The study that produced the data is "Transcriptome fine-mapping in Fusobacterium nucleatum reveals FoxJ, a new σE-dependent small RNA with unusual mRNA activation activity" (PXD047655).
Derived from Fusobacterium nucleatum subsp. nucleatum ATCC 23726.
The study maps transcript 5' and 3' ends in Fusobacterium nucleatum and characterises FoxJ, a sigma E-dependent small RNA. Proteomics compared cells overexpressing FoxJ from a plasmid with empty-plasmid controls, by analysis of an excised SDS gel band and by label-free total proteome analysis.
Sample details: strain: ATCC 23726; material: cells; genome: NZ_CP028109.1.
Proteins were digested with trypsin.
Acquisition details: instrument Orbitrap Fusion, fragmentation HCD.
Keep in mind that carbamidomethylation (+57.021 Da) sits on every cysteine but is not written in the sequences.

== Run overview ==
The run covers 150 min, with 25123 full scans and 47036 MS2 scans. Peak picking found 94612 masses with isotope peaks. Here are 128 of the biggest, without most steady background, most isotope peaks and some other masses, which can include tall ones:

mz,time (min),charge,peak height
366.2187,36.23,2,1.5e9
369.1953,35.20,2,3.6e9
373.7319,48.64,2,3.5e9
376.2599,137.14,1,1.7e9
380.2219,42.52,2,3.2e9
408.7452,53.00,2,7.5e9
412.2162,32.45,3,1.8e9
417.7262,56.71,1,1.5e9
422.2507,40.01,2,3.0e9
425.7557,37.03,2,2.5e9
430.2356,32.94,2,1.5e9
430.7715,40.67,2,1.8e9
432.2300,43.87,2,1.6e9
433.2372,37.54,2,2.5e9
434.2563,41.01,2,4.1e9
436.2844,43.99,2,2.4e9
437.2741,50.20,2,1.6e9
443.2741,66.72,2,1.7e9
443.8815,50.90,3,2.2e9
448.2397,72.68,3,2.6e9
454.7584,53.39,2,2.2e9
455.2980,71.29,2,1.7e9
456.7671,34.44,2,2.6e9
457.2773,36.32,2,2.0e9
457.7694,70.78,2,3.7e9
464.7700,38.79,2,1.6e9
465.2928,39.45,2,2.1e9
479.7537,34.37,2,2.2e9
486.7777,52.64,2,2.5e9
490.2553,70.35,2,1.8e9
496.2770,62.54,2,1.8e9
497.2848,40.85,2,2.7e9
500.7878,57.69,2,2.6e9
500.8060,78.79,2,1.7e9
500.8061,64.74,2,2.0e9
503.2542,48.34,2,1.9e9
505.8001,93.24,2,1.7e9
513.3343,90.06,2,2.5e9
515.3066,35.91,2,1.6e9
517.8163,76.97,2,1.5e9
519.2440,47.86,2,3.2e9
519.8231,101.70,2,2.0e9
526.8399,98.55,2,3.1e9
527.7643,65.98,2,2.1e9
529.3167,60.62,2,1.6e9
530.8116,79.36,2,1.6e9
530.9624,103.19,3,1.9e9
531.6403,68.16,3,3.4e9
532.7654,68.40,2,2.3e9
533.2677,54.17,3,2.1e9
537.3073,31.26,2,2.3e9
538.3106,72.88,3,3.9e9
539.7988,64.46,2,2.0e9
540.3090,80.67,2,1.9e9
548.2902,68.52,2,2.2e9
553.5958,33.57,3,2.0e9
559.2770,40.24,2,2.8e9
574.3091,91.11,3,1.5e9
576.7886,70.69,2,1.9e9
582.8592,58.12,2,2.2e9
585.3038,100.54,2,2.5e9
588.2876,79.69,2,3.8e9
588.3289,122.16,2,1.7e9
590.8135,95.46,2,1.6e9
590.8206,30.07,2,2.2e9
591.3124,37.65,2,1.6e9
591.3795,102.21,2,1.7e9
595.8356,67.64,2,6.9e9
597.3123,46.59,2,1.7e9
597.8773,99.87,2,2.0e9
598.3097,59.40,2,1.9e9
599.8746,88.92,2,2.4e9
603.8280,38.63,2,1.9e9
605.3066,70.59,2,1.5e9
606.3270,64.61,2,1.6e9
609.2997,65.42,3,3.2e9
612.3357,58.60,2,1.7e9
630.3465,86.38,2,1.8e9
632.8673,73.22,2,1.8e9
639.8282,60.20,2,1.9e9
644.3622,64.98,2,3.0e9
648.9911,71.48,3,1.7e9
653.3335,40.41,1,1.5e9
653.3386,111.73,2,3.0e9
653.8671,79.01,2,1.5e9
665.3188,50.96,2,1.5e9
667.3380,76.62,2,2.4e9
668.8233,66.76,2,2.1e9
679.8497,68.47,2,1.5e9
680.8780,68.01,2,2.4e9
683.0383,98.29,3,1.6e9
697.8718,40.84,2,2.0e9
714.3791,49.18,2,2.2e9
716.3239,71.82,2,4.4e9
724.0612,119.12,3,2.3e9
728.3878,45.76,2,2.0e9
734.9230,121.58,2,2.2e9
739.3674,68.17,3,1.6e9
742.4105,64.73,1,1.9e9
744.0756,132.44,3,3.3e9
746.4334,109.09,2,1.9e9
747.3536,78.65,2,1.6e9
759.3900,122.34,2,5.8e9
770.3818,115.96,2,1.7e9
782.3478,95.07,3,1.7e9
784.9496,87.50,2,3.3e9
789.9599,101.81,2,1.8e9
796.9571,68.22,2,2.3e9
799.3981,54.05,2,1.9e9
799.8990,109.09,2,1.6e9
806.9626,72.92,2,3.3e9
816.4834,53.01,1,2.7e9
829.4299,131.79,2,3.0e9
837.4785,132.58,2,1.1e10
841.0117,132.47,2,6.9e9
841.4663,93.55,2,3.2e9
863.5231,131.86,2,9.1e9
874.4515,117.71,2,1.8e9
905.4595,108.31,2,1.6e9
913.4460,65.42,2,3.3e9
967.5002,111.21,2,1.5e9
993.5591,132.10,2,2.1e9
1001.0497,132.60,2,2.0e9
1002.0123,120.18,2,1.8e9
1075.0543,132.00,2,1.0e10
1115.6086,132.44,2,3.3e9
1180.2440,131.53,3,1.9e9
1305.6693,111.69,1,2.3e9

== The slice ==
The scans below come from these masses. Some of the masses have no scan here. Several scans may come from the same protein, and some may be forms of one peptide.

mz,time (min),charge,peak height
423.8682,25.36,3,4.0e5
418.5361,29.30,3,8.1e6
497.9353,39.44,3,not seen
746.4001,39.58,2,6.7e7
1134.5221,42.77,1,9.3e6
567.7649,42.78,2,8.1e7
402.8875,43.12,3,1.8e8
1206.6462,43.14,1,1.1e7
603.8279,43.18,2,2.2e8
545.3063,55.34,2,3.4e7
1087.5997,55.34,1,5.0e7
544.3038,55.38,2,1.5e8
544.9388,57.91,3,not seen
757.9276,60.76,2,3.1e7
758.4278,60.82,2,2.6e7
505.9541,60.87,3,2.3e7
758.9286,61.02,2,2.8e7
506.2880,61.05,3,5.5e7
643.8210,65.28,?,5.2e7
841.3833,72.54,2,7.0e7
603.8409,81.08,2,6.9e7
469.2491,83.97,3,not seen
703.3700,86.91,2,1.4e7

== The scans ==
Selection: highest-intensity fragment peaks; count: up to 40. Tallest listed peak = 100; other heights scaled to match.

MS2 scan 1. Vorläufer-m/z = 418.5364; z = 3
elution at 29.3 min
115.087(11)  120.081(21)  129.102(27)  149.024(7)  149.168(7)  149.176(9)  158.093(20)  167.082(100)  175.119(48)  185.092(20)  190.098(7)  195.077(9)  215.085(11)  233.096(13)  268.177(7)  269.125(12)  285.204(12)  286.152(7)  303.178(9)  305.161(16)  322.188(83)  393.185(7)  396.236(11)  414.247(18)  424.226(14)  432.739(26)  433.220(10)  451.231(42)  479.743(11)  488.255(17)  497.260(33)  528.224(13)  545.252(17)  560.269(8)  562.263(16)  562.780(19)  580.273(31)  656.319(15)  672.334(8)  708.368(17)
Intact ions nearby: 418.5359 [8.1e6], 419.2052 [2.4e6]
Peak identities: y1 = 175.12, y2 = 322.19, y3 = 451.23, y4 = 580.27, y5 = 708.37, y6^2 = 432.74, y7^2 = 497.26, y8^2 = 562.78, y1-17 = 158.09, y2-17 = 305.16, y3-18 = 433.22, y4-18 = 562.26, y6-17^2 = 424.23, y7-18^2 = 488.26, b4-18 = 528.22, b5-18 = 656.32, b6-18^2 = 393.19, a2 = 233.10, int RK = 285.20, int ER = 286.15, int ERK-18 = 396.24, int ERK = 414.25, imm(F) = 120.08
Likeliest peptide: EMERKEEFR
Reliability: confident

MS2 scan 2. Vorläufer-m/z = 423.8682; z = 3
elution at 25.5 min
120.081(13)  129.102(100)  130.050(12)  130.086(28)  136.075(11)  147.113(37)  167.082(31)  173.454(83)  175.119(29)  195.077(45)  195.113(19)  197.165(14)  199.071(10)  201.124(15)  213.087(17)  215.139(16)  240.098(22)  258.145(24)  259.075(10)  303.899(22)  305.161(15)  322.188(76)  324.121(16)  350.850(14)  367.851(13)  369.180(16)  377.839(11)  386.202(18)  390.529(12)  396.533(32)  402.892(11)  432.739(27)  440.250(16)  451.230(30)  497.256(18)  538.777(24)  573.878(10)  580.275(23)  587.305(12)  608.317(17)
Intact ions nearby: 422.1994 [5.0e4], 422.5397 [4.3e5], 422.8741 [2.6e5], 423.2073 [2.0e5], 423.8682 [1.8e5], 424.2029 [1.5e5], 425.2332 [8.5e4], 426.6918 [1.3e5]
Compared with scan 1, this peptide measures about 16.00 Da heavier. Recurring here: scan 1's y1, y2, y3, y4, y6^2 and y7^2.
Peak identities: y1 = 175.12, y2 = 322.19, y3 = 451.23, y4 = 580.28, y6^2 = 432.74, y7^2 = 497.26, y2-17 = 305.16, b2-64 = 213.09, b2-18 = 259.08, imm(F) = 120.08
Likeliest peptide: EM[Oxidation]ERKEEFR
Reliability: confident

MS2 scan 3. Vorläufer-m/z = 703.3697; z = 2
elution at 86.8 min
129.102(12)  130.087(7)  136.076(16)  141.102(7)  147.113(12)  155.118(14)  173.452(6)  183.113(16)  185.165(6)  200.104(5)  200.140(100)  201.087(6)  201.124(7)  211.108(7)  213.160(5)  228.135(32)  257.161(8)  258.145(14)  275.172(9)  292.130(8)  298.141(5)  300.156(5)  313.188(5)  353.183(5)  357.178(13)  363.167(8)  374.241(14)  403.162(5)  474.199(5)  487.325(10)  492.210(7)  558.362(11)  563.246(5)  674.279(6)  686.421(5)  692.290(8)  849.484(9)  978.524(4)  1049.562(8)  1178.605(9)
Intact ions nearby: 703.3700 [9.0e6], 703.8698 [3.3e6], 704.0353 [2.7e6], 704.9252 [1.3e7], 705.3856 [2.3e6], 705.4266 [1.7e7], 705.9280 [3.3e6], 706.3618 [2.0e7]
Peak identities: y1 = 147.11, y2 = 275.17, y3 = 374.24, y4 = 487.33, y5 = 558.36, y6 = 686.42, y7 = 849.48, y8 = 978.52, y9 = 1049.56, y10 = 1178.61, b2 = 228.14, b3 = 357.18, y1-18 = 129.10, y1-17 = 130.09, y2-18 = 257.16, y2-17 = 258.15, b2-17 = 211.11, a2 = 200.14, int LV-28 = 185.17, int QA = 200.10, int EA = 201.09, int LV = 213.16, int YQ = 292.13, int QAL = 313.19, int YQA = 363.17, int AEYQ = 492.21, imm(Y) = 136.08
Likeliest peptide: NIEAEYQALVQK
Reliability: confident

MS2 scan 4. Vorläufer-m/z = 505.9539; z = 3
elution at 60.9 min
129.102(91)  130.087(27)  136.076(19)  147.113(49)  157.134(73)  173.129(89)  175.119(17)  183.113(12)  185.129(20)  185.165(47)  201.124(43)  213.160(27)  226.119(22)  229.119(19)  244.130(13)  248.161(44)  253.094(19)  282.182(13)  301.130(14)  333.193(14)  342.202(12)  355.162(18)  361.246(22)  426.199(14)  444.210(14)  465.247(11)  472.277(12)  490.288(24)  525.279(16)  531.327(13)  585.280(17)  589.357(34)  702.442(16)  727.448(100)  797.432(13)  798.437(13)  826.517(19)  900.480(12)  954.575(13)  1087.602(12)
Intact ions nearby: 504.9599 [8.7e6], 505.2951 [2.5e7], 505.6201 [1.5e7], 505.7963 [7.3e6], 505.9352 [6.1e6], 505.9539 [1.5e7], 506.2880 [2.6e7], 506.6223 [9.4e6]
Peak identities: y1 = 147.11, y2 = 248.16, y3 = 361.25, y4 = 490.29, y5 = 589.36, y6 = 702.44, y9 = 1087.60, b2 = 185.13, y1-18 = 129.10, y1-17 = 130.09, y4-18 = 472.28, a2 = 157.13, int IVE = 342.20, int ADKE = 444.21
Likeliest peptide: IADKEQQIVELTK via the M+1 peak
Reliability: confident

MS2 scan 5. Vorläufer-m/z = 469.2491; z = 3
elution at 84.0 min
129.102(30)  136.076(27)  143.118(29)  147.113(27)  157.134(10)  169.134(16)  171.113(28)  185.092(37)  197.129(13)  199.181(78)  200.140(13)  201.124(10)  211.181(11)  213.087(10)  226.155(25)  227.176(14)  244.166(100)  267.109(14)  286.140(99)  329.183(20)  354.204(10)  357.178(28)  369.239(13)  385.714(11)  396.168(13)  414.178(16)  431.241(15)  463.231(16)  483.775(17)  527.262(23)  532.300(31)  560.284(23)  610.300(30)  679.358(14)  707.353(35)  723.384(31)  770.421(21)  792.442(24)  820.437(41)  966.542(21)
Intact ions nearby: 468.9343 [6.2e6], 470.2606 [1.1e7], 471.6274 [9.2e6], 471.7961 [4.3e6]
Peak identities: y1 = 147.11, y4^2 = 244.17, b3 = 357.18, y1-18 = 129.10, a2 = 200.14, a3 = 329.18, imm(Y) = 136.08
Likeliest peptide: NIEAEYQALVQK
Reliability: probable

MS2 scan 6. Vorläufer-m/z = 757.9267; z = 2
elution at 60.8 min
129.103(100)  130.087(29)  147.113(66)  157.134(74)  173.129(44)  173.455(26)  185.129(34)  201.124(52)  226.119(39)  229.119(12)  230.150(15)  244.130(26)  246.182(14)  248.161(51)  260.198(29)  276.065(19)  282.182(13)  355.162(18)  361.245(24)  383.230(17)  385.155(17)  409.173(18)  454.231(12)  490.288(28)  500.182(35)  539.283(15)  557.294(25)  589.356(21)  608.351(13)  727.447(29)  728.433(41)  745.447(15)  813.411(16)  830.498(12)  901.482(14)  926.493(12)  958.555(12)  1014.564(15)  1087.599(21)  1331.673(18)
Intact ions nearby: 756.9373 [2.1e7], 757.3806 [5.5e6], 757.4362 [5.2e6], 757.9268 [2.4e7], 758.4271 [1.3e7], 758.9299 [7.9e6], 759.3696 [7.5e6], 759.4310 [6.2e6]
Peak identities: y1 = 147.11, y2 = 248.16, y3 = 361.25, y4 = 490.29, y5 = 589.36, y7 = 830.50, y8 = 958.56, y9 = 1087.60, y10^2 = 608.35, b2 = 185.13, b5 = 557.29, b7 = 813.41, b8 = 926.49, y1-18 = 129.10, y1-17 = 130.09, y2-18 = 230.15, b5-18 = 539.28, a2 = 157.13, int VE-28 = 201.12, int VE = 229.12, int DK = 244.13
Likeliest peptide: IADKEQQIVELTK
Reliability: confident

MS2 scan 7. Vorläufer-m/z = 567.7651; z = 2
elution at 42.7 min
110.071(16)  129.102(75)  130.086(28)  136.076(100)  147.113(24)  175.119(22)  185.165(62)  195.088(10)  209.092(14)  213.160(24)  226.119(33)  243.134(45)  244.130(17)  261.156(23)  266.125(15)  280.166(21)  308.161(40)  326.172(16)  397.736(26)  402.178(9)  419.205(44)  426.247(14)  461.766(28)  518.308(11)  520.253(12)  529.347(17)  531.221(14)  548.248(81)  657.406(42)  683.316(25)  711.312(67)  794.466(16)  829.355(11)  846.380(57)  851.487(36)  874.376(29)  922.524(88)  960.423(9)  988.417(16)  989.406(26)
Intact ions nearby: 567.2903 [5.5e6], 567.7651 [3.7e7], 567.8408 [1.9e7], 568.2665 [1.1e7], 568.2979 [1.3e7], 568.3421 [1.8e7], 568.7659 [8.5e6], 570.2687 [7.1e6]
Peak identities: y1 = 147.11, y2 = 261.16, b3 = 419.21, b4 = 548.25, b5 = 711.31, b6 = 874.38, b7 = 988.42, y1-18 = 129.10, y1-17 = 130.09, y2-17 = 244.13, b3-17 = 402.18, b4-17 = 531.22, a4 = 520.25, a5 = 683.32, a6 = 846.38, a7 = 960.42, imm(Y) = 136.08
Likeliest peptide: RFDEYYNK
Reliability: confident
Likely also present: VIAGHQQLLR, charge 2, m/z 567.84; its peaks: y1 = 175.12, b2 = 213.16, y4 = 529.35, y5 = 657.41, y6 = 794.47, y7 = 851.49, y8 = 922.52

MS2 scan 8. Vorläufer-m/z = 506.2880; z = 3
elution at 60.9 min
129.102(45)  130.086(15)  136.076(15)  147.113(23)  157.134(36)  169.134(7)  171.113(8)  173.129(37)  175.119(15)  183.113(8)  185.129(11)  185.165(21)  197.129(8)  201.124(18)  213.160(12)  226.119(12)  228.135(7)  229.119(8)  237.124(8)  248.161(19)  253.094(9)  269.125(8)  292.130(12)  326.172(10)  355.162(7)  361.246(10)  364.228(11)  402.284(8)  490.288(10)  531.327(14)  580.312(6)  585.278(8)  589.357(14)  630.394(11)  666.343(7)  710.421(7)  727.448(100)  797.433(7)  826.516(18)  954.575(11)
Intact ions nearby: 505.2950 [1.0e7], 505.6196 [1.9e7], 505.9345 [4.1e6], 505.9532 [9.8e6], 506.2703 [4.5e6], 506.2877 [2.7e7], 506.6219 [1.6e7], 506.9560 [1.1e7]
Peak identities: y1 = 147.11, y2 = 248.16, y3 = 361.25, y4 = 490.29, y5 = 589.36, b2 = 185.13, y1-18 = 129.10, y1-17 = 130.09, a2 = 157.13
Likeliest peptide: IADKEQQIVELTK via the M+2 peak
Reliability: confident

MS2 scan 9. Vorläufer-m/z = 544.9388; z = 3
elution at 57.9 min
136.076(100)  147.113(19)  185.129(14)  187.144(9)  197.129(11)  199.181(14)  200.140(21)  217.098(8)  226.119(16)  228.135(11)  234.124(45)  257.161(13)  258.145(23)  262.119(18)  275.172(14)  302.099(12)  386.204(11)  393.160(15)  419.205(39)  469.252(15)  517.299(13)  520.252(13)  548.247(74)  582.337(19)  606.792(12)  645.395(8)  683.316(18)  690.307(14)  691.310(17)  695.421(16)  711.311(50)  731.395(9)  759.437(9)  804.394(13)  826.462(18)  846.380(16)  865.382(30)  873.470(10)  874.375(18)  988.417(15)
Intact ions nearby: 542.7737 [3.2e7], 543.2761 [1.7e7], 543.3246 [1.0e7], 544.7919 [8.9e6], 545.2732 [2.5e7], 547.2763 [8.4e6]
Compared with scan 7, this peptide measures about 498.28 Da heavier. Shared peaks include scan 7's b3, b4, b5, b6, b7 and y1. Moved by the same mass: scan 7's y2 to 759.44 (y6 here).
Peak identities: y1 = 147.11, y2 = 275.17, y4 = 517.30, y5 = 645.40, y6 = 759.44, b3 = 419.21, b4 = 548.25, b5 = 711.31, b6 = 874.38, b7 = 988.42, y2-18 = 257.16, y2-17 = 258.15, y3-18 = 386.20, b9-17^2 = 606.79, a4 = 520.25, a5 = 683.32, a6 = 846.38, imm(Y) = 136.08
Likeliest peptide: RFDEYYNKLEQK
Reliability: confident
Likely also present: NFMIIGHQK, charge 2, m/z 544.29; its peaks: b2 = 262.12, b3 = 393.16, y4 = 469.25, y5 = 582.34, y6 = 695.42, y7 = 826.46

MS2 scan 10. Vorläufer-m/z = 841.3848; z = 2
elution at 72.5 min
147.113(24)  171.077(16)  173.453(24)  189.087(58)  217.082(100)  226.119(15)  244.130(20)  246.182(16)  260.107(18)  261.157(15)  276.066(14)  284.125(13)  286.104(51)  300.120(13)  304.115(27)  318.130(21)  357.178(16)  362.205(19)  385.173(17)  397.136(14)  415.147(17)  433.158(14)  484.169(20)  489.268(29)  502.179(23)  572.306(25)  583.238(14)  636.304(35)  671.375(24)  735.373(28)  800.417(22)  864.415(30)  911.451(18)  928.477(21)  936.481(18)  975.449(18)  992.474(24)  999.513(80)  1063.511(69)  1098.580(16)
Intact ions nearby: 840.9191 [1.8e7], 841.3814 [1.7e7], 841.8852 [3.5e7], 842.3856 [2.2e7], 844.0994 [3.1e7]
Peak identities: y1 = 147.11, y2 = 246.18, y4 = 489.27, y5 = 636.30, y6 = 735.37, y7 = 864.42, y8 = 992.47, y9 = 1063.51, b2 = 217.08, b3 = 318.13, b4 = 433.16, y5-64 = 572.31, y6-64 = 671.38, y7-64 = 800.42, y8-64 = 928.48, y8-17 = 975.45, y9-64 = 999.51, y10-64 = 1098.58, b3-18 = 300.12, b4-18 = 415.15, b5-18 = 502.18, a2 = 189.09, int TDS-18 = 286.10, int TDS = 304.12, int QEV = 357.18
Likeliest peptide: SETDSVAQEVM[Oxidation]NEVK
Reliability: confident

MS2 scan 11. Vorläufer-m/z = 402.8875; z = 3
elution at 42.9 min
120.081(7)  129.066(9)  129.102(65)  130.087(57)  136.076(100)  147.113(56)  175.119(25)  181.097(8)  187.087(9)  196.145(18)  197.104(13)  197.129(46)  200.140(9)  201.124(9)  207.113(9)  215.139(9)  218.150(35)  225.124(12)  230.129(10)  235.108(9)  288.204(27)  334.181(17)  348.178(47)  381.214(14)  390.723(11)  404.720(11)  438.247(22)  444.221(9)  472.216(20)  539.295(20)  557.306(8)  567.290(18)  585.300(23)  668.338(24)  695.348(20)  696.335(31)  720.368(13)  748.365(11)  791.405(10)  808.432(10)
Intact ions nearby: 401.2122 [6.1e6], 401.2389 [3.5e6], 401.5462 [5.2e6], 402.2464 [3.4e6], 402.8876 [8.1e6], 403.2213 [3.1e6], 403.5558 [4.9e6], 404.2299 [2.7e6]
Peak identities: y1 = 147.11, y2 = 218.15, y3 = 381.21, y1-18 = 129.10, y1-17 = 130.09, y2-18 = 200.14, y2-17 = 201.12, b2-17 = 225.12, b4-17 = 438.25, b5-17 = 567.29, b6-18 = 695.35, b6-17 = 696.34, b6-18^2 = 348.18, b7-18 = 808.43, b7-18^2 = 404.72, int YA-28 = 207.11, int YA = 235.11, int GREE = 472.22, imm(Y) = 136.08
Likeliest peptide: QLGREELYAK
Reliability: probable

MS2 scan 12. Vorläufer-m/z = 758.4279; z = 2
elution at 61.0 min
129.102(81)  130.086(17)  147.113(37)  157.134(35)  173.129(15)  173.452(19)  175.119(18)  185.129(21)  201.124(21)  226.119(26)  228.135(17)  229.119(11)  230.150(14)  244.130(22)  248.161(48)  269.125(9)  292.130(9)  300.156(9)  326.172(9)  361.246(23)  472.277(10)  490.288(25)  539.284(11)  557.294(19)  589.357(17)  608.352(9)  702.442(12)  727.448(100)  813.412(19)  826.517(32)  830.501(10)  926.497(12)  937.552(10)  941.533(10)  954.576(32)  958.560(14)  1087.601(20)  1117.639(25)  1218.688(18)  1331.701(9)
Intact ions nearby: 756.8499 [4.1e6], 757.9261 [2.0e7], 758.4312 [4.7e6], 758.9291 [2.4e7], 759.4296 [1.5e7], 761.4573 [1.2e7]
Peak identities: y1 = 147.11, y2 = 248.16, y3 = 361.25, y4 = 490.29, y5 = 589.36, y6 = 702.44, y7 = 830.50, y8 = 958.56, y9 = 1087.60, y10^2 = 608.35, b2 = 185.13, b3 = 300.16, b5 = 557.29, b7 = 813.41, b8 = 926.50, y1-18 = 129.10, y1-17 = 130.09, y2-18 = 230.15, y4-18 = 472.28, y8-17 = 941.53, b5-18 = 539.28, a2 = 157.13, int VE-28 = 201.12, int VE = 229.12, int DK = 244.13
Likeliest peptide: IADKEQQIVELTK via the M+1 peak
Reliability: confident

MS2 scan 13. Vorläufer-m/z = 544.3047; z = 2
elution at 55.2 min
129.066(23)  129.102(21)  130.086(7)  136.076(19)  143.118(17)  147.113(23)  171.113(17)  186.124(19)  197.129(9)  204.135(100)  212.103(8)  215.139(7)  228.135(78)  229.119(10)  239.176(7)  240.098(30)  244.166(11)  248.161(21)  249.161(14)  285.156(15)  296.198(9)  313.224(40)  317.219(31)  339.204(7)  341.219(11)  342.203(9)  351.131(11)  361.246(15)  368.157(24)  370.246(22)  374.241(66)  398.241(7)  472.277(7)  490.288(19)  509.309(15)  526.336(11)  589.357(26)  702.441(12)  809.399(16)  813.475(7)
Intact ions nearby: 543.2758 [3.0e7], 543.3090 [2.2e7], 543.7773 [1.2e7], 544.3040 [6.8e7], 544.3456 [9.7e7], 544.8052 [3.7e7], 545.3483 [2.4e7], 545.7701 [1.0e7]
Relative to scan 6, this peptide measures about 427.24 Da lighter. Shared peaks include that scan's y1, y2, y3, y4 and y5.
Peak identities: y1 = 147.11, y2 = 248.16, y3 = 361.25, y4 = 490.29, y5 = 589.36, y6 = 702.44, y1-18 = 129.10, y1-17 = 130.09, y4-18 = 472.28, y7-17 = 813.48, b2-18 = 240.10, b3-18 = 368.16, int QIV = 341.22, int IVE = 342.20
Likeliest peptide: EQQIVELTK
Reliability: confident

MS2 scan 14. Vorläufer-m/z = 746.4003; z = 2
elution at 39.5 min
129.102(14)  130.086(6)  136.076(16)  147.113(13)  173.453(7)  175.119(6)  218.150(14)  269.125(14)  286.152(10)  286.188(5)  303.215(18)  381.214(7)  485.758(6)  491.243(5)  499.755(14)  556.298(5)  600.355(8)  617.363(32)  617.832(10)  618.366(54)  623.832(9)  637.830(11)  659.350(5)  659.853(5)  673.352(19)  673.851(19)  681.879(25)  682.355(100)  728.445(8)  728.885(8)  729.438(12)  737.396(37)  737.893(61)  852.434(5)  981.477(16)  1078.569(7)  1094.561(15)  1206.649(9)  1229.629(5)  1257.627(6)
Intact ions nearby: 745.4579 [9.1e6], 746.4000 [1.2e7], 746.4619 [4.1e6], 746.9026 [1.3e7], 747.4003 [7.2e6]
Compared with scan 11, this peptide measures about 285.15 Da heavier. Recurring here: that scan's y1, y2 and y3.
Peak identities: y1 = 147.11, y2 = 218.15, y3 = 381.21, y10 = 1206.65, y11^2 = 681.88, b2 = 286.15, b8^2 = 499.76, b9^2 = 556.30, b10^2 = 637.83, b11^2 = 673.35, y1-18 = 129.10, y1-17 = 130.09, b2-17 = 269.13, b7-17 = 852.43, b8-17 = 981.48, b8-17^2 = 491.24, b9-17 = 1094.56, b10-17 = 1257.63, precursor-18^2 = 737.40, precursor-17^2 = 737.89, imm(Y) = 136.08, b11^2 isotope = 673.85
Likeliest peptide: ERQLGREELYAK
Reliability: confident

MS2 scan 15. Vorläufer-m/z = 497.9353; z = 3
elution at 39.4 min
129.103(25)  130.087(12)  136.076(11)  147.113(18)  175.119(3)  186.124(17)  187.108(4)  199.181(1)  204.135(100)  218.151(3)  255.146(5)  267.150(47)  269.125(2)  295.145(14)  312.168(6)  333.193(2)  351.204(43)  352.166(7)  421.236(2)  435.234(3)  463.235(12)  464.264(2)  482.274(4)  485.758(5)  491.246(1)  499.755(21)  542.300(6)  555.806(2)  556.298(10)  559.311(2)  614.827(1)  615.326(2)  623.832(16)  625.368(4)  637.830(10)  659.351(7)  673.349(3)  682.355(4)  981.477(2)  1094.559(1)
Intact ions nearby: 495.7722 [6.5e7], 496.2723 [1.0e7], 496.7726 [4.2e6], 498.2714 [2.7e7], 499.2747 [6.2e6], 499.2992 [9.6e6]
The same neutral mass as scan 14, at another charge and at about the same time. Recurring here: scan 14's b8^2, b9^2, b10^2, b11^2, y1 and y2.
Peak identities: y1 = 147.11, y2 = 218.15, b7^2 = 435.23, b8^2 = 499.76, b9^2 = 556.30, b10^2 = 637.83, b11^2 = 673.35, y1-18 = 129.10, y1-17 = 130.09, b2-17 = 269.13, b4-18^2 = 255.15, b8-17 = 981.48, b8-17^2 = 491.25, b9-17 = 1094.56, imm(Y) = 136.08
Likeliest peptide: ERQLGREELYAK
Reliability: probable

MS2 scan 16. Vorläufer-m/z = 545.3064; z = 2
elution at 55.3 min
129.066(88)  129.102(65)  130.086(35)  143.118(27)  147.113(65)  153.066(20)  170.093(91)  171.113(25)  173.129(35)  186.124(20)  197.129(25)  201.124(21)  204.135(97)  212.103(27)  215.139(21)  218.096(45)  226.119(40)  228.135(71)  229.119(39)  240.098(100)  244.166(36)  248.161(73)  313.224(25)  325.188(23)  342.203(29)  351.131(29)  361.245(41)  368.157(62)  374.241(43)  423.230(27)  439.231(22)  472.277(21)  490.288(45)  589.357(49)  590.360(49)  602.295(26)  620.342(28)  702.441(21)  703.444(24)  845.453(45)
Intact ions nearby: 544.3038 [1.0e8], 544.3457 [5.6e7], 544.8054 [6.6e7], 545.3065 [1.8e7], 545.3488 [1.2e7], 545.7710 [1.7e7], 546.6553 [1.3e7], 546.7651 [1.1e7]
Peak identities: y1 = 147.11, y2 = 248.16, y3 = 361.25, y4 = 490.29, y5 = 589.36, y6 = 702.44, y1-18 = 129.10, y1-17 = 130.09, y4-18 = 472.28, b2-18 = 240.10, b3-18 = 368.16, int IVE = 342.20, y5 isotope = 590.36, y6 isotope = 703.44
Likeliest peptide: EQQIVELTK via the M+2 peak
Reliability: confident

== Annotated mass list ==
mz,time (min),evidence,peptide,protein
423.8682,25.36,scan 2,EM[Oxidation]ERKEEFR,Adhesion protein FadA (A0ABN5J1J2)
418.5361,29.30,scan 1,EMERKEEFR,Adhesion protein FadA (A0ABN5J1J2)
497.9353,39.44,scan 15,ERQLGREELYAK,Adhesion protein FadA (A0ABN5J1J2)
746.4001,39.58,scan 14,ERQLGREELYAK,Adhesion protein FadA (A0ABN5J1J2)
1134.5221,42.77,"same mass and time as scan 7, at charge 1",RFDEYYNK,Adhesion protein FadA (A0ABN5J1J2)
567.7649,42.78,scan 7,RFDEYYNK,Adhesion protein FadA (A0ABN5J1J2)
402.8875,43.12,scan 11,QLGREELYAK,Adhesion protein FadA (A0ABN5J1J2)
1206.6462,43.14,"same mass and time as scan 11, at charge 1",QLGREELYAK,Adhesion protein FadA (A0ABN5J1J2)
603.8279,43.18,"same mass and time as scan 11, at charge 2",QLGREELYAK,Adhesion protein FadA (A0ABN5J1J2)
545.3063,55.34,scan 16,EQQIVELTK via the M+2 peak,Adhesion protein FadA (A0ABN5J1J2)
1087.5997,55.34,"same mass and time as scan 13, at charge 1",EQQIVELTK,Adhesion protein FadA (A0ABN5J1J2)
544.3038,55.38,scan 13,EQQIVELTK,Adhesion protein FadA (A0ABN5J1J2)
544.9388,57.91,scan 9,RFDEYYNKLEQK,Adhesion protein FadA (A0ABN5J1J2)
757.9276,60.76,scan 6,IADKEQQIVELTK,Adhesion protein FadA (A0ABN5J1J2)
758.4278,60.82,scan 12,IADKEQQIVELTK via the M+1 peak,Adhesion protein FadA (A0ABN5J1J2)
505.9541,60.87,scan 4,IADKEQQIVELTK via the M+1 peak,Adhesion protein FadA (A0ABN5J1J2)
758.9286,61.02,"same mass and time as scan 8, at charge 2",IADKEQQIVELTK via the M+2 peak,Adhesion protein FadA (A0ABN5J1J2)
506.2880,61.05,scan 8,IADKEQQIVELTK via the M+2 peak,Adhesion protein FadA (A0ABN5J1J2)
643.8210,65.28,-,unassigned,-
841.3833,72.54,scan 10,SETDSVAQEVM[Oxidation]NEVK,Adhesion protein FadA (A0ABN5J1J2)
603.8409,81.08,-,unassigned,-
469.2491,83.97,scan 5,NIEAEYQALVQK,Adhesion protein FadA (A0ABN5J1J2)
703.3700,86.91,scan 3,NIEAEYQALVQK,Adhesion protein FadA (A0ABN5J1J2)

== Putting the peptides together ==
- Scans 1, 2, 3, 4, 5, 6, 7, 8, 9, 10, 11, 12, 13, 14, 15 and 16: 9 peptides of Adhesion protein FadA (C7Y58_02560, A0ABN5J1J2). These scans cover residues 20-55, 70-81 and 101-125 of its 131 residues.